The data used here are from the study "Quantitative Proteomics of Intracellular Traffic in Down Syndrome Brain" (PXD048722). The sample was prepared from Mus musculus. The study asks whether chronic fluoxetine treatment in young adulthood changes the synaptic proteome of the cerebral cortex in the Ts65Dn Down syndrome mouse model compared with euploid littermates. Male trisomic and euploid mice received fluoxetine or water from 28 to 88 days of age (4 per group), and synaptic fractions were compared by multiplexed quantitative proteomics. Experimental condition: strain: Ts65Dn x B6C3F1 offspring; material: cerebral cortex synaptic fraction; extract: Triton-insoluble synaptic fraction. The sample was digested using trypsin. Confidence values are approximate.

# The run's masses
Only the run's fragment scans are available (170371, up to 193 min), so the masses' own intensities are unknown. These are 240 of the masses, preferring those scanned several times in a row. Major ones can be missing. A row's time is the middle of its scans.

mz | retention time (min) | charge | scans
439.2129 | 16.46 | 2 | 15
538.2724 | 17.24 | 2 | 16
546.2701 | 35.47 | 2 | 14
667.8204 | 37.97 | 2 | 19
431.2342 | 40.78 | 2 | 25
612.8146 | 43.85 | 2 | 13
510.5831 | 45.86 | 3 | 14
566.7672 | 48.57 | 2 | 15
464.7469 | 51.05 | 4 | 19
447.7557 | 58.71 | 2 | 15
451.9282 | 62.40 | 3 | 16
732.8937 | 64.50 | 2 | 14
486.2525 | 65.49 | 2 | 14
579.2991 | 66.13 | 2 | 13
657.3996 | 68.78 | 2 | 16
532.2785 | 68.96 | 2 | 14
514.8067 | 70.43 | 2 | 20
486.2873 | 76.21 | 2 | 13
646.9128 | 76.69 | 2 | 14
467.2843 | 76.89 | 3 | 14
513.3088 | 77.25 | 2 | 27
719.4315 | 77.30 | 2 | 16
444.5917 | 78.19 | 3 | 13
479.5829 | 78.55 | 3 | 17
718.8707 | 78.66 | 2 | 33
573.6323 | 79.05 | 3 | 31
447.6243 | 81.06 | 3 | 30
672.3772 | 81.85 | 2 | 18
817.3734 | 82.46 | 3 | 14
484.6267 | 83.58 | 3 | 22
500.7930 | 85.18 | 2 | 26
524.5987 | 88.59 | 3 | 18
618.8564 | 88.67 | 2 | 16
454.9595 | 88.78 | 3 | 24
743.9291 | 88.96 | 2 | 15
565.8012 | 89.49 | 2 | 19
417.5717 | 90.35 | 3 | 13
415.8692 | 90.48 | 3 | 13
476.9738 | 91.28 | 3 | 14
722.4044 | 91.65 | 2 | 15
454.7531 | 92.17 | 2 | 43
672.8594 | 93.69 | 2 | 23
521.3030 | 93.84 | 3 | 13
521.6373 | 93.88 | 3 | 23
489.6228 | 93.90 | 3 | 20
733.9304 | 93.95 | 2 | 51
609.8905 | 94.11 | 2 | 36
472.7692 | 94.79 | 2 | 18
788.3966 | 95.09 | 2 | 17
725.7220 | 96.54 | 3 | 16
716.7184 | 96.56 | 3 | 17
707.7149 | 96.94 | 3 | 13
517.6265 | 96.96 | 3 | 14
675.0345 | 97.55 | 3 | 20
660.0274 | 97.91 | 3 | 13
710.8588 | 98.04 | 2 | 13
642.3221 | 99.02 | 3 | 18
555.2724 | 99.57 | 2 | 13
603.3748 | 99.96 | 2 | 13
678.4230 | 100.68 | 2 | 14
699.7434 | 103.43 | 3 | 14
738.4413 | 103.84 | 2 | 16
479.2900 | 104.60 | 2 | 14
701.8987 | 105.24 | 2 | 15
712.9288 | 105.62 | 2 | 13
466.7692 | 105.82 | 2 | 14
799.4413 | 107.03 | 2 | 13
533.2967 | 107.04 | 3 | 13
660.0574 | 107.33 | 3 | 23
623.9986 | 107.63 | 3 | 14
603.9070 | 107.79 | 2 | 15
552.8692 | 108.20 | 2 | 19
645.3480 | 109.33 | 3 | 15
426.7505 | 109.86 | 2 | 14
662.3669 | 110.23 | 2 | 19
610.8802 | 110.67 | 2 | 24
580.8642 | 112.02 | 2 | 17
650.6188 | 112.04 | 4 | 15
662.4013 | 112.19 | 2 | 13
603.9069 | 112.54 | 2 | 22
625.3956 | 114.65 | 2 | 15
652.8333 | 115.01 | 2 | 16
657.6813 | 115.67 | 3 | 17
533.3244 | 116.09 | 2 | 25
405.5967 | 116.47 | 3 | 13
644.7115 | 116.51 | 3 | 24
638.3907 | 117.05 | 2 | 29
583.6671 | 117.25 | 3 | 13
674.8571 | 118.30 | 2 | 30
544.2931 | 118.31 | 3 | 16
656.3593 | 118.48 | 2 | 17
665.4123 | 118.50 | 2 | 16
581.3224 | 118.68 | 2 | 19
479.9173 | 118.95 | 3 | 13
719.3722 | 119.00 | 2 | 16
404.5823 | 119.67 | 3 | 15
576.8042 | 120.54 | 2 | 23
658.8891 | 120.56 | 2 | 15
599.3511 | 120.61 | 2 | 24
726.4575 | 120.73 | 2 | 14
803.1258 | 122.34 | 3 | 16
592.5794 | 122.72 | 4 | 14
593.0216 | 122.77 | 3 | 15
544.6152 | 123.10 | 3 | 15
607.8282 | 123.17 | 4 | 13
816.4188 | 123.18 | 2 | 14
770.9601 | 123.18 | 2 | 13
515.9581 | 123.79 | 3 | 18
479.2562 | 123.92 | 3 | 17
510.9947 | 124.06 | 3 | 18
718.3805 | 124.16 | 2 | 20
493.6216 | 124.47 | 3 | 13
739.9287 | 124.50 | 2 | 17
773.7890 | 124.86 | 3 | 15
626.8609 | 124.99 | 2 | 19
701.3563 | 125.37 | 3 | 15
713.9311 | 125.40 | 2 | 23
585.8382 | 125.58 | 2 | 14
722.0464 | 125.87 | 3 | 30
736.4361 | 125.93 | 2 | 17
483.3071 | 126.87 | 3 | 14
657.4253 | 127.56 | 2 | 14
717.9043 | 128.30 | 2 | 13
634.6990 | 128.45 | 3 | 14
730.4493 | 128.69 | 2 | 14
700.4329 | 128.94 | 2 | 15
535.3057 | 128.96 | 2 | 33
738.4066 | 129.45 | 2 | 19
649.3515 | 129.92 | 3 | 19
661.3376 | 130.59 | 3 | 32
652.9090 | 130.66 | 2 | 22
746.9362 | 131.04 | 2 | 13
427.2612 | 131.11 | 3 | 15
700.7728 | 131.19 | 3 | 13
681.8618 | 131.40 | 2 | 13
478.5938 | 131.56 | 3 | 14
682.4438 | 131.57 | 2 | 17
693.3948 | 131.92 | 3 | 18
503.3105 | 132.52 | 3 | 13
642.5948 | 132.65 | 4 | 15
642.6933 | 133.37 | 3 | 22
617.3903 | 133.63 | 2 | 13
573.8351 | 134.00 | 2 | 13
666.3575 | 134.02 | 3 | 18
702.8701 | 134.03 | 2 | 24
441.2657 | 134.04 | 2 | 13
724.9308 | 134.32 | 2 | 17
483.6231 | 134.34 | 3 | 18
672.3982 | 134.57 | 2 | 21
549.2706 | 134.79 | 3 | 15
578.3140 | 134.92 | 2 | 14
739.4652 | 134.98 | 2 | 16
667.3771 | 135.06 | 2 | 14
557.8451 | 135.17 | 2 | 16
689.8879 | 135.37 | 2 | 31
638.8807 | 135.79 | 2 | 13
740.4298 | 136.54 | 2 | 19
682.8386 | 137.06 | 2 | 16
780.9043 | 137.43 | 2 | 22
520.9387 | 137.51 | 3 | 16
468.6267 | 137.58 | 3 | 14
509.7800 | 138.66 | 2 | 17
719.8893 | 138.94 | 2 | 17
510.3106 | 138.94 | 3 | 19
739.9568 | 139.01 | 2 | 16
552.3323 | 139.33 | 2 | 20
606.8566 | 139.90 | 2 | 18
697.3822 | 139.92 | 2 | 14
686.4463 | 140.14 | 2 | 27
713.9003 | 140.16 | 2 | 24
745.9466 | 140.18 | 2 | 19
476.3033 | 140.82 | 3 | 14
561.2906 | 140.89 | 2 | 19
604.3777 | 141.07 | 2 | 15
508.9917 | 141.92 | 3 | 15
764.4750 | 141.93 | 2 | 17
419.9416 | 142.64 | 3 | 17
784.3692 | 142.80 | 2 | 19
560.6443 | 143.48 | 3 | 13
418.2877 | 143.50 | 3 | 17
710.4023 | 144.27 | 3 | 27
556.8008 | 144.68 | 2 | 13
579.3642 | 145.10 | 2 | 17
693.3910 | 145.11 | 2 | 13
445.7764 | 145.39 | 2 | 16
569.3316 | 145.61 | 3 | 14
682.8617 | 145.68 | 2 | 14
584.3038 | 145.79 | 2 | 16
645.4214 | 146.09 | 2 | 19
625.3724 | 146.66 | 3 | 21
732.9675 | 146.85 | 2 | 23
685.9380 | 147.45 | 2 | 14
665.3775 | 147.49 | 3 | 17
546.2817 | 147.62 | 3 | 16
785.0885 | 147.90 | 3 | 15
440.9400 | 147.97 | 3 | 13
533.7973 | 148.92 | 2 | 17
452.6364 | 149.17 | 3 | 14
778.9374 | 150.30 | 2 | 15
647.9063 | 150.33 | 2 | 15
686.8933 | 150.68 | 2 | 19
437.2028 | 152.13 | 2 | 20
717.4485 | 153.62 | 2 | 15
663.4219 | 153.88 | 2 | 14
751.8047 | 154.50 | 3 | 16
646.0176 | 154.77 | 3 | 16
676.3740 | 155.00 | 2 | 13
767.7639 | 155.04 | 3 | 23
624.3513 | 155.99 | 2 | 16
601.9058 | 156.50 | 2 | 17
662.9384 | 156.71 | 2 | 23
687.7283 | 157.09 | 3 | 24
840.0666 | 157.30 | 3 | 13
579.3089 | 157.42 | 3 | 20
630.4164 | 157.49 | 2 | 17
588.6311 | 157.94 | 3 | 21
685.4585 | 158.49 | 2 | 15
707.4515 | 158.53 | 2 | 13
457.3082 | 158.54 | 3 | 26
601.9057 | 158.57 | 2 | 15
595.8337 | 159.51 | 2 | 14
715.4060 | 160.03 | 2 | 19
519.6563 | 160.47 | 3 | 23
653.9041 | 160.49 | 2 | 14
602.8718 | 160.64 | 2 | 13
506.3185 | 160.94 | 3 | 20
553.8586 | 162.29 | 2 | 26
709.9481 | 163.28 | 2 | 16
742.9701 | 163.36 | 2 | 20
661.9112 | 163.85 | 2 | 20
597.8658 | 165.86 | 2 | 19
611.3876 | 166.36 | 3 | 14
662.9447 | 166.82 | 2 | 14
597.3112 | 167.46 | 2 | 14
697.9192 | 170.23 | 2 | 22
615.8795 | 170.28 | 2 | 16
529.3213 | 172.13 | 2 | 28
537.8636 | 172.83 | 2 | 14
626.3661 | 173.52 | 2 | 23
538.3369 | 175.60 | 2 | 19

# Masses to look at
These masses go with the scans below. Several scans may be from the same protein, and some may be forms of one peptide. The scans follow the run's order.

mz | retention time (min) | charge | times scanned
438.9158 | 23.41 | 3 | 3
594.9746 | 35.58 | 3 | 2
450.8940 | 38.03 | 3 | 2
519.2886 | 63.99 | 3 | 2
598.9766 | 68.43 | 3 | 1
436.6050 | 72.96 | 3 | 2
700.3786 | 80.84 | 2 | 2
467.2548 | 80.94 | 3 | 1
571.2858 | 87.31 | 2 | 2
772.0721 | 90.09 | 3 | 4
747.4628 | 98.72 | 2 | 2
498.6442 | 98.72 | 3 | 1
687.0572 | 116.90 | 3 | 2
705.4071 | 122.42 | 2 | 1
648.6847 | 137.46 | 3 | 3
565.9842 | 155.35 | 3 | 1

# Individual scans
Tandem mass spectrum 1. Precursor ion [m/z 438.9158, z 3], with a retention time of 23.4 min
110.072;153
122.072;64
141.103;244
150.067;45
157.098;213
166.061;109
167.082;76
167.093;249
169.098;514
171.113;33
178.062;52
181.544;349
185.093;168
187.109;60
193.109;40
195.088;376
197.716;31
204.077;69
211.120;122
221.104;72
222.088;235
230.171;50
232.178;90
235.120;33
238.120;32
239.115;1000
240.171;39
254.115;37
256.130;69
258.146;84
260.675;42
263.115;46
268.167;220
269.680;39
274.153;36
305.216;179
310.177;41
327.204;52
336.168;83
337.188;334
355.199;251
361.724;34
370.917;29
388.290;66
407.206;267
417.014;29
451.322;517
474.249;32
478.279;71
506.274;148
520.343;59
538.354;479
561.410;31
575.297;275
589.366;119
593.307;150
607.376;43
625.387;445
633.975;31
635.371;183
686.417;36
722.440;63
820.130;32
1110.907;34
Fragment ions: 239.115 = b2; 451.322 = y1; 169.098 = int PA; 538.354 = y2; 625.387 = y3; 575.297 = b6-H2O; 407.206 = b4; 355.199 = int PAVS; 141.103 = int PA-CO; 268.167 = int PAV; 157.098 = int SP-CO; 305.216 = whole tag; 185.093 = int SP; 110.072 = immonium H; 593.307 = b6; 506.274 = b5; 211.120 = a2; 258.146 = int AVS; 336.168 = b3; 167.082 = int SP-H2O; 221.104 = b2-H2O; 478.279 = a5; 722.440 = y4; 187.109 = int VS; 520.343 = y2-H2O; 607.376 = y3-H2O; 260.675 = y2-H2O++; 269.680 = y2++; 361.724 = y4++; 171.113 = int AV; 235.120 = int HP
First choice: THPAVSPSSK[TMTpro] - secure, 99%

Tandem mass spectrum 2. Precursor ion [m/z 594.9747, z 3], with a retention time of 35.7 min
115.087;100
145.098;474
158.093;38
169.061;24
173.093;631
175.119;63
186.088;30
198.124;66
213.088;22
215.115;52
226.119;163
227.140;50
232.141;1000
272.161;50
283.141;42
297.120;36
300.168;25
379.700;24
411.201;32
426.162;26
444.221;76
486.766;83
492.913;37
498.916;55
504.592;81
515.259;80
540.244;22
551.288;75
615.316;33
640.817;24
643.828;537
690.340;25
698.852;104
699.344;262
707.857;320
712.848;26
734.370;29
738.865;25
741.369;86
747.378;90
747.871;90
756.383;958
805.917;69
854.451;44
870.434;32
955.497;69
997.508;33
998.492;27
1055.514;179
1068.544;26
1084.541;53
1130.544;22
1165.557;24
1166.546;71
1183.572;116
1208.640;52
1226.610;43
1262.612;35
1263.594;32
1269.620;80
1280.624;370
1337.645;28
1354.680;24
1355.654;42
Fragment ions: 232.141 = y2; 756.383 = y14++; 173.093 = b2; 643.828 = y12++; 145.098 = a2; 707.857 = y13++; 699.344 = y13-NH3++; 226.119 = int PQ; 698.852 = y13-H2O++; 747.871 = y14-NH3++; 747.378 = y14-H2O++; 741.369 = y7-NH3; 486.766 = y9++; 504.592 = y14+++; 515.259 = y5; 1269.620 = y12-NH3; 444.221 = y4; 551.288 = y10++; 805.917 = y15++; 955.497 = y9-NH3; 198.124 = int PQ-CO; 175.119 = y1; 1084.541 = y10-NH3; 215.115 = y2-NH3; 272.161 = b3; 854.451 = y8-NH3; 283.141 = int PQG; 158.093 = y1-NH3; 615.316 = y11++; 411.201 = int PQGQ; 186.088 = int QG; 379.700 = y7++; 213.088 = int PD; 540.244 = int PQGQE
First choice: TAVPQGQETLSRAPDGR - secure, 99%

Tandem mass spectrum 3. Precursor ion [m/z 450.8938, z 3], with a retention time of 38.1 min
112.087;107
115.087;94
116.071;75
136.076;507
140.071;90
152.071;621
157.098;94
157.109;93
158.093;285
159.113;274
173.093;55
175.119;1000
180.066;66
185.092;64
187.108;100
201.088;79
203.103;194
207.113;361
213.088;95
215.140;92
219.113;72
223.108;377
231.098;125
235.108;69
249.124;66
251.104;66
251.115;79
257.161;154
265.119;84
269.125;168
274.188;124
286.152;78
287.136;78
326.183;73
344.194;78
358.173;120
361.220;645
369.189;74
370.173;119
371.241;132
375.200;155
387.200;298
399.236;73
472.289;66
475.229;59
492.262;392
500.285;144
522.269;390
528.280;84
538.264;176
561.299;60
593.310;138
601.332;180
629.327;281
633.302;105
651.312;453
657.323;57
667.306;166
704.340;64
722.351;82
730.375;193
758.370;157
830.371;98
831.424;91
Fragment ions: 175.119 = y1; 361.220 = y3; 492.262 = y4; 387.200 = b3; 158.093 = y1-NH3; 629.327 = b5; 159.113 = int SV-CO; 203.103 = a2; 730.375 = a6; 601.332 = a5; 758.370 = b6; 257.161 = y2-NH3; 500.285 = b4; 593.310 = y5; 231.098 = b2; 274.188 = y2; 370.173 = b3-NH3; 112.087 = immonium R-NH3; 187.108 = int SV; 213.088 = b2-H2O; 157.109 = y1-H2O; 528.280 = int ERIE; 722.351 = y6; 286.152 = int ER; 344.194 = y3-NH3; 369.189 = b3-H2O; 399.236 = int ERI; 472.289 = a4; 704.340 = y6-H2O
First choice: TERIEETMSVR - secure, 99%

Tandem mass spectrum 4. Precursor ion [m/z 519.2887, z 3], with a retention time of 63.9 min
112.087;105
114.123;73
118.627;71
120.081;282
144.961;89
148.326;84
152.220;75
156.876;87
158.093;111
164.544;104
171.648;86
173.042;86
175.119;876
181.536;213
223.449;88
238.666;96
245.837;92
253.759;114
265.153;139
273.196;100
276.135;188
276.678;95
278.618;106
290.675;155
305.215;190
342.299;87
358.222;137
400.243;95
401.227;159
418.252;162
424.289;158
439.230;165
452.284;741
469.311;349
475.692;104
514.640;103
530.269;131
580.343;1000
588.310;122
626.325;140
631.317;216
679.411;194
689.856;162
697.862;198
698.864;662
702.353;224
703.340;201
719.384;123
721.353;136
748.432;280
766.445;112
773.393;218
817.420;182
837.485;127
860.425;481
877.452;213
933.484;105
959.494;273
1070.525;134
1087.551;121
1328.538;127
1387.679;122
Fragment ions: 580.343 = b2; 175.119 = y1; 452.284 = b1; 860.425 = y8-NH3; 120.081 = immonium F; 748.432 = b4-H2O; 959.494 = y9-NH3; 702.353 = y6-NH3; 773.393 = y7-NH3; 631.317 = y5-NH3; 877.452 = y8; 679.411 = b3; 305.215 = whole tag; 439.230 = y8++; 418.252 = y3; 401.227 = y3-NH3; 424.289 = a1; 530.269 = y4-NH3; 837.485 = b5; 719.384 = y6; 1087.551 = y10-NH3; 766.445 = b4; 158.093 = y1-NH3; 112.087 = immonium R-NH3; 400.243 = y3-H2O
First choice: [TMTpro]-FQVSAATESRR - secure, 99%

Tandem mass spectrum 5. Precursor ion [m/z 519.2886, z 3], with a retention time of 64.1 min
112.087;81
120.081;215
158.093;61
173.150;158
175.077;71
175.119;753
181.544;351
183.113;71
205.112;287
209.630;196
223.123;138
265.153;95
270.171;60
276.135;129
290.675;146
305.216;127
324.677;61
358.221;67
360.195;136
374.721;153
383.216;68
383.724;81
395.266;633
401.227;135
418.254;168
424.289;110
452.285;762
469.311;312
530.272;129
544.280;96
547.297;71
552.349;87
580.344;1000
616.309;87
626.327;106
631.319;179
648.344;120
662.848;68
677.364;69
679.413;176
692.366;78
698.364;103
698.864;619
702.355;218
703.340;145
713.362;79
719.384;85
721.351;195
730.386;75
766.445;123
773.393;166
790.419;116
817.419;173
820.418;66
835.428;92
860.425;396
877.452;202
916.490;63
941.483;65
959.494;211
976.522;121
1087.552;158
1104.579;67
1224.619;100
The same precursor as scan 4 and at about the same time. Recurring here: that scan's b1, b2, b3, b4, y1, y3, y6 and y8.
Fragment ions: 580.344 = b2; 452.285 = b1; 175.119 = y1; 860.425 = y8-NH3; 702.355 = y6-NH3; 120.081 = immonium F; 959.494 = y9-NH3; 877.452 = y8; 209.630 = y3++; 631.319 = y5-NH3; 679.413 = b3; 418.254 = y3; 773.393 = y7-NH3; 1087.552 = y10-NH3; 360.195 = y6++; 401.227 = y3-NH3; 530.272 = y4-NH3; 305.216 = whole tag; 766.445 = b4; 976.522 = y9; 648.344 = y5; 790.419 = y7; 424.289 = a1; 544.280 = y10-NH3++; 552.349 = a2; 719.384 = y6; 112.087 = immonium R-NH3; 547.297 = y4; 1104.579 = y10; 324.677 = y5++; 158.093 = y1-NH3
First choice: [TMTpro]-FQVSAATESRR - secure, 99%

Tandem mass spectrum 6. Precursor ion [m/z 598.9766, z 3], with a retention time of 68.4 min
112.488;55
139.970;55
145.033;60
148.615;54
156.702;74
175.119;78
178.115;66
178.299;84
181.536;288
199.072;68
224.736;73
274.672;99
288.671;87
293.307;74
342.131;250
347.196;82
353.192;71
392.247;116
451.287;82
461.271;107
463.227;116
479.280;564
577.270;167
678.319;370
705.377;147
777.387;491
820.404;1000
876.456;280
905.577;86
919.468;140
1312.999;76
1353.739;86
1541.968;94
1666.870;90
Fragment ions: 820.404 = b5; 479.280 = b2; 777.387 = y7; 678.319 = y6; 876.456 = y8; 342.131 = int PED; 577.270 = y5; 705.377 = b4; 919.468 = b6; 463.227 = y4; 392.247 = b1; 461.271 = b2-H2O; 451.287 = a2; 175.119 = y1
First choice: [TMTpro]-SSPEDVVVTNSSNR - secure, 99%

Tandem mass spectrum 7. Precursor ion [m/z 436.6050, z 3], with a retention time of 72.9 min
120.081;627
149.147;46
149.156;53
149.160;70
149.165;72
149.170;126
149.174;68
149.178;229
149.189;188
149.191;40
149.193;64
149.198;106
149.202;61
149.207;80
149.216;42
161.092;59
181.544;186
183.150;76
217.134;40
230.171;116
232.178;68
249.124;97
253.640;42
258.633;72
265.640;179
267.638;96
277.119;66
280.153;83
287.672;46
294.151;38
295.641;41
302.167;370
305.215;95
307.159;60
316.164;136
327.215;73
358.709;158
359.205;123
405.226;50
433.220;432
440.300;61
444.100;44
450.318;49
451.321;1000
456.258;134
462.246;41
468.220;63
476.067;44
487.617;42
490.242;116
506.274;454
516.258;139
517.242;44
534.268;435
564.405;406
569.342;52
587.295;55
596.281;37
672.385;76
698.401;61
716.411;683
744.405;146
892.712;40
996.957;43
Fragment ions: 451.321 = y1; 716.411 = a6; 120.081 = immonium F; 506.274 = a4; 534.268 = b4; 433.220 = b3; 564.405 = y2; 744.405 = b6; 516.258 = b4-H2O; 316.164 = b5++; 249.124 = a2; 267.638 = b4++; 305.215 = whole tag; 258.633 = b4-H2O++; 277.119 = b2; 307.159 = b5-H2O++; 405.226 = a3; 517.242 = b4-NH3
First choice: FERTPIIK[TMTpro] - secure, 99%

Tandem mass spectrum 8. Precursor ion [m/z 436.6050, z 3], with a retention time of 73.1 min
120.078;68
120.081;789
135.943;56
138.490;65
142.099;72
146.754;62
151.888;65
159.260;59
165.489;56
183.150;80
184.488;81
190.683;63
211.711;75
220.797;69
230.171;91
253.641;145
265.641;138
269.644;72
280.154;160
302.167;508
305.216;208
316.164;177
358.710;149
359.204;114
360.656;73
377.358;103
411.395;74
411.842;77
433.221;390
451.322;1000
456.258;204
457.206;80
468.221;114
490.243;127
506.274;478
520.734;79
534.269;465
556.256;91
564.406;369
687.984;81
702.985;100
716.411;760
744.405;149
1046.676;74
The same precursor as scan 7 and at about the same time. Recurring here: scan 7's b3, b4, b5++, b6, y1 and y2.
Fragment ions: 451.322 = y1; 120.081 = immonium F; 716.411 = a6; 506.274 = a4; 534.269 = b4; 433.221 = b3; 564.406 = y2; 305.216 = whole tag; 316.164 = b5++; 744.405 = b6
First choice: FERTPIIK[TMTpro] - secure, 99%

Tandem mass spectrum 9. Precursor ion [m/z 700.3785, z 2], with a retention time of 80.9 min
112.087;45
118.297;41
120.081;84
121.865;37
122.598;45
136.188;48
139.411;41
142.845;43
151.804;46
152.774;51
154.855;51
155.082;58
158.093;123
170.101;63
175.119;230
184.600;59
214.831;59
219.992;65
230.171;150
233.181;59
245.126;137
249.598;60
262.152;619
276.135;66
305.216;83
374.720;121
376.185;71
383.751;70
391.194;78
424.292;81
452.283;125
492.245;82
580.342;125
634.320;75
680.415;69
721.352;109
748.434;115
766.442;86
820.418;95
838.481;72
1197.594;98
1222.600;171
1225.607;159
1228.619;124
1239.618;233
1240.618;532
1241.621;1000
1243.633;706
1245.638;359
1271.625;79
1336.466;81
Relative to scan 5, the neutral mass is about 156.10 Da lighter. Shared peaks include scan 5's b1, b2, b4 and y1. Moved by the same mass: scan 5's y3 to 262.152 (y2 here), y4 to 391.194 (y3 here), y5 to 492.245 (y4 here), y7 to 634.320 (y6 here), y8 to 721.352 (y7 here).
Fragment ions: 262.152 = y2; 175.119 = y1; 245.126 = y2-NH3; 452.283 = b1; 580.342 = b2; 158.093 = y1-NH3; 748.434 = b4-H2O; 721.352 = y7; 820.418 = y8; 766.442 = b4; 120.081 = immonium F; 305.216 = whole tag; 492.245 = y4; 424.292 = a1; 391.194 = y3; 634.320 = y6; 112.087 = immonium R-NH3
First choice: [TMTpro]-FQVSAATESR - secure, 99%

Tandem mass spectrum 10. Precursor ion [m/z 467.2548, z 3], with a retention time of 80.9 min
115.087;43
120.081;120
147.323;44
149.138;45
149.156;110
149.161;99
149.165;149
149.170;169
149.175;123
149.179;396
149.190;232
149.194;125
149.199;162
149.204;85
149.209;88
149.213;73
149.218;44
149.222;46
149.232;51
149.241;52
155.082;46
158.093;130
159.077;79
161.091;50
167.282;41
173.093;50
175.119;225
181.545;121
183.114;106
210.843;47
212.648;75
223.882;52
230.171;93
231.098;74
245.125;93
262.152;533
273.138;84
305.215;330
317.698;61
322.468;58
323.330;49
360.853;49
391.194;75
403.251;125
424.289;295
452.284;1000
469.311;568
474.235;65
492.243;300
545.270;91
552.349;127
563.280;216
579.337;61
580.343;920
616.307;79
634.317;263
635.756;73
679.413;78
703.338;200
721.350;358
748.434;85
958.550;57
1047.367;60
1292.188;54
The same neutral mass as scan 9, in a different charge state and at about the same time. Shared peaks include scan 9's b1, b2, y1, y2, y3, y4, y6 and y7.
Fragment ions: 452.284 = b1; 580.343 = b2; 262.152 = y2; 721.350 = y7; 305.215 = whole tag; 492.243 = y4; 424.289 = a1; 634.317 = y6; 175.119 = y1; 563.280 = y5; 703.338 = y7-H2O; 158.093 = y1-NH3; 552.349 = a2; 120.081 = immonium F; 245.125 = y2-NH3; 545.270 = y5-H2O; 748.434 = b4-H2O; 273.138 = y5-H2O++; 159.077 = int SA; 616.307 = y6-H2O; 679.413 = b3; 391.194 = y3; 231.098 = int TE; 474.235 = y4-H2O; 173.093 = int AT; 155.082 = int AT-H2O
First choice: [TMTpro]-FQVSAATESR - secure, 99%

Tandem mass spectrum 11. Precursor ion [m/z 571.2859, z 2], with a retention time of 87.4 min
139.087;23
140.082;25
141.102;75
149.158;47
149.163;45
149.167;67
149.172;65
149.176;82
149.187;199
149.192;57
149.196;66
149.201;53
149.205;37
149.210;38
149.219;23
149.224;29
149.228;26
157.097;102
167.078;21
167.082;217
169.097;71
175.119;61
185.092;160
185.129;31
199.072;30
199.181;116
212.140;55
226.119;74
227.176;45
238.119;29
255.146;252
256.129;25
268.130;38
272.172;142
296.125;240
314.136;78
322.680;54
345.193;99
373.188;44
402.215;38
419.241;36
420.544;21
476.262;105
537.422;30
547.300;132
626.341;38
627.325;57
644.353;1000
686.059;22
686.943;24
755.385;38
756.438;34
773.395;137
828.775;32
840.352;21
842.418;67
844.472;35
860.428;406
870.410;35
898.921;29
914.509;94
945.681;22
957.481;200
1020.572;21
Fragment ions: 644.353 = y6; 860.428 = y8; 255.146 = y2-NH3; 296.125 = int PSE-H2O; 167.082 = b2-H2O; 957.481 = y9; 185.092 = b2; 272.172 = y2; 773.395 = y7; 547.300 = y5; 476.262 = y4; 157.097 = a2; 314.136 = int PSE; 141.102 = int AP-CO; 226.119 = int PAG; 169.097 = int AP; 842.418 = y8-H2O; 175.119 = y1; 627.325 = y6-NH3; 322.680 = y6++; 373.188 = int PAGF; 755.385 = y7-H2O; 402.215 = y3-NH3; 419.241 = y3; 238.119 = int APS-H2O; 256.129 = int APS
First choice: [Acetyl]-AAPSEPAGFPR - secure, 99%

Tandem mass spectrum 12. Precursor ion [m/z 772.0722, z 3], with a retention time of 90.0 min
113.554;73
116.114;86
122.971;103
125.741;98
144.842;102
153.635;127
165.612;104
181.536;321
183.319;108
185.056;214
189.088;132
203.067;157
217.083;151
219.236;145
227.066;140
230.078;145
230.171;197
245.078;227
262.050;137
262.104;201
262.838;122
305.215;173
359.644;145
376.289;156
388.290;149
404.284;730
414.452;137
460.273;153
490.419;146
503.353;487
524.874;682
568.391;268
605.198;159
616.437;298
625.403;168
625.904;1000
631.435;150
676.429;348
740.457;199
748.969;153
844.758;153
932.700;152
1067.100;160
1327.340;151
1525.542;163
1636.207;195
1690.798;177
Fragment ions: 625.904 = b6++; 404.284 = b1; 524.874 = b4++; 503.353 = b2; 676.429 = b7++; 616.437 = b3; 568.391 = b5++; 245.078 = y2-NH3; 185.056 = int SD-H2O; 262.104 = y2; 740.457 = b8++; 305.215 = whole tag; 203.067 = int SD; 376.289 = a1; 217.083 = int DT; 230.078 = int DN; 189.088 = int DT-CO
First choice: [TMTpro]-VVLK[TMTpro]SDTQQSEDNNE - secure, 99%

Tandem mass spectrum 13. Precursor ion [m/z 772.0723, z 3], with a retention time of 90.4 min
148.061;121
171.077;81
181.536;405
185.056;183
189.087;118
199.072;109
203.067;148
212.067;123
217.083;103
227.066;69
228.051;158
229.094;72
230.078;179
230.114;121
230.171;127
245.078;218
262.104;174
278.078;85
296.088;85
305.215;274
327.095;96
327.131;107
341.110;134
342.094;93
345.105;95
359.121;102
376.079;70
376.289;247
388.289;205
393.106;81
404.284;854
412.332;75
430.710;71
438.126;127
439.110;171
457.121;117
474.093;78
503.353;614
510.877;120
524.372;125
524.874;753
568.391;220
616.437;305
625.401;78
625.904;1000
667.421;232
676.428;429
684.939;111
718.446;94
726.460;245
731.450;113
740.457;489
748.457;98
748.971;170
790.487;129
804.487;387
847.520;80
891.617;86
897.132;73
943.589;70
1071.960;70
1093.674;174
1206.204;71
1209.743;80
Same precursor as scan 12 and at about the same time. The peaks in common include that scan's b2, b3, b4++, b5++, b6++, b7++, b8++ and y2.
Fragment ions: 625.904 = b6++; 404.284 = b1; 524.874 = b4++; 503.353 = b2; 740.457 = b8++; 676.428 = b7++; 804.487 = b9++; 616.437 = b3; 305.215 = whole tag; 376.289 = a1; 667.421 = b7-H2O++; 568.391 = b5++; 245.078 = y2-NH3; 185.056 = int SD-H2O; 230.078 = int DN; 262.104 = y2; 203.067 = int SD; 148.061 = y1; 230.114 = int TQ; 189.087 = int DT-CO; 731.450 = b8-H2O++; 199.072 = int DT-H2O; 217.083 = int DT; 359.121 = y3-NH3; 748.457 = int LK[TMTpro]SD; 229.094 = int NN
First choice: [TMTpro]-VVLK[TMTpro]SDTQQSEDNNE - secure, 99%

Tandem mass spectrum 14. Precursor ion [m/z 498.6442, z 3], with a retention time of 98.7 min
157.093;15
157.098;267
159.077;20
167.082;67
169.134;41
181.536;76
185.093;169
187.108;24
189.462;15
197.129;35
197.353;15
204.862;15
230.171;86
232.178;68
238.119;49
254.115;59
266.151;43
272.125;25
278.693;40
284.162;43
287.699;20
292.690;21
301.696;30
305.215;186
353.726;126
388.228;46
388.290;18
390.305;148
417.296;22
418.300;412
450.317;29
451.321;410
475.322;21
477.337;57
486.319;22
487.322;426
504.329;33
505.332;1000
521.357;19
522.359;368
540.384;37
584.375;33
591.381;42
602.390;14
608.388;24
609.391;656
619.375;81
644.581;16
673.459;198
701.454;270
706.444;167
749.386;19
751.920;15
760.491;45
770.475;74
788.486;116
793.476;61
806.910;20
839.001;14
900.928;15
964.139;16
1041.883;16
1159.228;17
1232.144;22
Fragment ions: 505.332 = b2; 609.391 = y3; 487.322 = b2-H2O; 418.300 = b1; 451.321 = y1; 522.359 = y2; 701.454 = b4; 157.098 = int SP-CO; 673.459 = a4; 305.215 = whole tag; 185.093 = int SP; 706.444 = y4; 390.305 = a1; 353.726 = y4++; 788.486 = b5; 770.475 = b5-H2O; 167.082 = int SP-H2O; 793.476 = y5; 254.115 = int SPS-H2O; 477.337 = a2; 760.491 = a5; 284.162 = int SPV; 266.151 = int SPV-H2O; 591.381 = y3-H2O; 169.134 = int PV-CO; 197.129 = int PV; 584.375 = b3-H2O; 272.125 = int SPS; 187.108 = int VS; 159.077 = int SA; 602.390 = b3
First choice: [TMTpro]-LSPVSPSAK[TMTpro] - secure, 99%

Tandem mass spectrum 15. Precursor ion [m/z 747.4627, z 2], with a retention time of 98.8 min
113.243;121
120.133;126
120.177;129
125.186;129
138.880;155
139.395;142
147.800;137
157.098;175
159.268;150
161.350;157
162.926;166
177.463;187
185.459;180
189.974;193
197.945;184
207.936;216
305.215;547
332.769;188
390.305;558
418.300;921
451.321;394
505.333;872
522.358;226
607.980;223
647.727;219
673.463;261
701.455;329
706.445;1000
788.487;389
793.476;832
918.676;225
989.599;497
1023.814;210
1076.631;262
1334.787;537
Same neutral mass as scan 14, at another charge and at about the same time. Recurring here: scan 14's b1, b2, b4, b5, y1, y2, y4 and y5.
Fragment ions: 706.445 = y4; 418.300 = b1; 505.333 = b2; 793.476 = y5; 390.305 = a1; 305.215 = whole tag; 989.599 = y7; 451.321 = y1; 788.487 = b5; 701.455 = b4; 1076.631 = y8; 673.463 = a4; 522.358 = y2
First choice: [TMTpro]-LSPVSPSAK[TMTpro] - secure, 99%

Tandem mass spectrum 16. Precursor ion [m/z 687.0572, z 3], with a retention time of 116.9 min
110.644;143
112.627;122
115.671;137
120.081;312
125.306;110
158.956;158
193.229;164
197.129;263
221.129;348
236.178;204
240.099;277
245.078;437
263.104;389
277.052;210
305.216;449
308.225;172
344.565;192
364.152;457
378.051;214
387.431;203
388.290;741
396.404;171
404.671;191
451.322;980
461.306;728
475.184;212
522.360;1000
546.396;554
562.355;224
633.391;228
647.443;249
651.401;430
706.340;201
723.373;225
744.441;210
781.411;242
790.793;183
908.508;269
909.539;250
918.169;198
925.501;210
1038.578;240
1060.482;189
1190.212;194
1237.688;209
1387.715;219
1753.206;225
Fragment ions: 522.360 = y2; 451.322 = y1; 546.396 = b2; 364.152 = int TFD; 305.216 = whole tag; 651.401 = y3; 120.081 = immonium F; 908.508 = y5; 909.539 = b5; 647.443 = b3; 1038.578 = b6; 633.391 = y3-H2O
First choice: IK[TMTpro]TFDELEQEAK[TMTpro] - secure, 99%

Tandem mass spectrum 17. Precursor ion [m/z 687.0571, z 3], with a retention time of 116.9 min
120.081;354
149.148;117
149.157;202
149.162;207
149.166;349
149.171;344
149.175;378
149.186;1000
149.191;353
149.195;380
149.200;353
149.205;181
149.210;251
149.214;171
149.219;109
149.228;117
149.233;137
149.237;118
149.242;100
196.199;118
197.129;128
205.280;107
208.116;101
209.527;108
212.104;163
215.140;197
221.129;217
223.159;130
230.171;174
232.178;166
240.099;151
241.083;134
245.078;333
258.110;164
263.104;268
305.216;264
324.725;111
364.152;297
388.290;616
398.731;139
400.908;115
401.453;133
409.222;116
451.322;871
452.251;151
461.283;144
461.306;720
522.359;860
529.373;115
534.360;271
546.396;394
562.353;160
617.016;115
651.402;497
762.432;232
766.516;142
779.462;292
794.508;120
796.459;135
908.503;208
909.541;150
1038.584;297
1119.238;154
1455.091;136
Same precursor as scan 16 and at about the same time. Shared peaks include that scan's b2, b5, b6, y1, y2, y3 and y5.
Fragment ions: 451.322 = y1; 522.359 = y2; 651.402 = y3; 546.396 = b2; 120.081 = immonium F; 1038.584 = b6; 364.152 = int TFD; 779.462 = y4; 305.216 = whole tag; 762.432 = y4-NH3; 908.503 = y5; 909.541 = b5; 766.516 = a4; 796.459 = int K[TMTpro]TFD; 794.508 = b4; 529.373 = b2-NH3
First choice: IK[TMTpro]TFDELEQEAK[TMTpro] - secure, 99%

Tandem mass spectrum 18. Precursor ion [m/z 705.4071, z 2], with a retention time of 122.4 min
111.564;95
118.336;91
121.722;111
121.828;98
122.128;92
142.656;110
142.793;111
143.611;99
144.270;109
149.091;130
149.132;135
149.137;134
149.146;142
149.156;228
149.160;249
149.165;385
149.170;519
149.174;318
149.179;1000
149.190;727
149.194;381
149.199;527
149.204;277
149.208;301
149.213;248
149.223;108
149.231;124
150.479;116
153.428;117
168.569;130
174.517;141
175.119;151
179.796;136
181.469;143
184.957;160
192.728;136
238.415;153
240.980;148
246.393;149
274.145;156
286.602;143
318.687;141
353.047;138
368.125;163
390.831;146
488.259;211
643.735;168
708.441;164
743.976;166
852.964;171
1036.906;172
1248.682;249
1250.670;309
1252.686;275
Fragment ions: 488.259 = y5; 175.119 = y1
First choice: [TMTpro]-LYLVEGAQGR - uncertain, 40%

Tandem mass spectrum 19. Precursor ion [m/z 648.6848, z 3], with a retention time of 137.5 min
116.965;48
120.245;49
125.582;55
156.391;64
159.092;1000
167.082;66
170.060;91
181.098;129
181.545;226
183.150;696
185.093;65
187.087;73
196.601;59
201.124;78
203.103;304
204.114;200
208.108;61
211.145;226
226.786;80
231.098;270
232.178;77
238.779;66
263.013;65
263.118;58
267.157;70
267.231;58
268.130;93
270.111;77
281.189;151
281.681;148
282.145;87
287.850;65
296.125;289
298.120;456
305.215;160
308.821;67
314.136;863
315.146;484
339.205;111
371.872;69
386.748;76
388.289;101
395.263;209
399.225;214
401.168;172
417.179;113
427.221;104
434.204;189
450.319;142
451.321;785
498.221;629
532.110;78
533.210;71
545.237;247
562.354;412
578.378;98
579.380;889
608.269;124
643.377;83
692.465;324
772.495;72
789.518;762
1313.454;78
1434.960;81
Fragment ions: 159.092 = immonium W; 579.380 = y2; 314.136 = int PTD; 451.321 = y1; 789.518 = y4; 183.150 = int IP-CO; 498.221 = int PSPTD; 315.146 = int WQ; 562.354 = y2-NH3; 692.465 = y3; 203.103 = a2; 296.125 = int PTD-H2O; 231.098 = b2; 545.237 = b4; 211.145 = int IP; 395.263 = y4++; 401.168 = int SPTD; 305.215 = whole tag; 281.681 = y2-NH3++; 417.179 = b3; 339.205 = int PLQ; 427.221 = int PTDI; 282.145 = int PSP; 643.377 = y9-NH3++; 386.748 = y4-NH3++; 772.495 = y4-NH3; 167.082 = int PS-H2O; 185.093 = int PS
First choice: TEWQPSPTDIPLQK[TMTpro] - secure, 99%

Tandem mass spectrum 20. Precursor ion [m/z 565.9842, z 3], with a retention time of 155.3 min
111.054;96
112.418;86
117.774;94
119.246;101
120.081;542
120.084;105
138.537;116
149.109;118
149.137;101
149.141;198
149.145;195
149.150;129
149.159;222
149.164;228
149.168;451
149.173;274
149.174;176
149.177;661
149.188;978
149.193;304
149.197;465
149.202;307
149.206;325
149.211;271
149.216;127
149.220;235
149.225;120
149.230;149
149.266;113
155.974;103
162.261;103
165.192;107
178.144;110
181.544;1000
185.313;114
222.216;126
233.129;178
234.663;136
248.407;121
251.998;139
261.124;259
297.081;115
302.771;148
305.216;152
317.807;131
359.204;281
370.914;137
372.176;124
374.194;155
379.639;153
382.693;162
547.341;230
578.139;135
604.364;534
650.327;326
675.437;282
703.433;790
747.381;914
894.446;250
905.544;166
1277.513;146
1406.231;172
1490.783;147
Fragment ions: 747.381 = y6; 703.433 = b4; 120.081 = immonium F; 604.364 = b3; 650.327 = y5; 675.437 = a4; 359.204 = y3; 894.446 = y7; 547.341 = b2; 374.194 = y6++; 305.216 = whole tag
First choice: [TMTpro]-LEGVVFPYQPSR - secure, 99%

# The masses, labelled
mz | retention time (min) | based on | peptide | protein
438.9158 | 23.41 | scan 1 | THPAVSPSSK[TMTpro] | Ank2
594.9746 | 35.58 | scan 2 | TAVPQGQETLSRAPDGR | Ank2
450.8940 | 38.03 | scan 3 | TERIEETMSVR | Ank2
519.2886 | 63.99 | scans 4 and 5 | [TMTpro]-FQVSAATESRR | Ank2
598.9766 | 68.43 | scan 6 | [TMTpro]-SSPEDVVVTNSSNR | Ank2
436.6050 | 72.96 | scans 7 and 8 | FERTPIIK[TMTpro] | Ank2
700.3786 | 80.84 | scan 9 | [TMTpro]-FQVSAATESR | Ank2
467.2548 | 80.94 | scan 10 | [TMTpro]-FQVSAATESR | Ank2
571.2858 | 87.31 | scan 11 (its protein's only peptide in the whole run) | [Acetyl]-AAPSEPAGFPR | Gfer (rests on one peptide)
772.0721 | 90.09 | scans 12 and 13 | [TMTpro]-VVLK[TMTpro]SDTQQSEDNNE | Ank2
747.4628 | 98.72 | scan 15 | [TMTpro]-LSPVSPSAK[TMTpro] | Ank2
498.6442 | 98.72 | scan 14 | [TMTpro]-LSPVSPSAK[TMTpro] | Ank2
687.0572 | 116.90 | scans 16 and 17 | IK[TMTpro]TFDELEQEAK[TMTpro] | Ank2
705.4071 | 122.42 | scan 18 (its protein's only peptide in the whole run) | [TMTpro]-LYLVEGAQGR (only a guess) | Efnb3, if the peptide is right (rests on one peptide)
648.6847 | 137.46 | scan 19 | TEWQPSPTDIPLQK[TMTpro] | Ank2
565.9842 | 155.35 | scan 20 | [TMTpro]-LEGVVFPYQPSR | Hapln2

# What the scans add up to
- Scans 1, 2, 3, 4, 5, 6, 7, 8, 9, 10, 12, 13, 14, 15, 16, 17 and 19: 11 peptides of Ankyrin-2 (Ank2, Q8C8R3). These scans cover residues 1772-1781, 1815-1823, 1941-1951, 2021-2031, 2051-2058, 2554-2565, 2923-2936, 3310-3340 and 3884-3898 of its 3898 residues.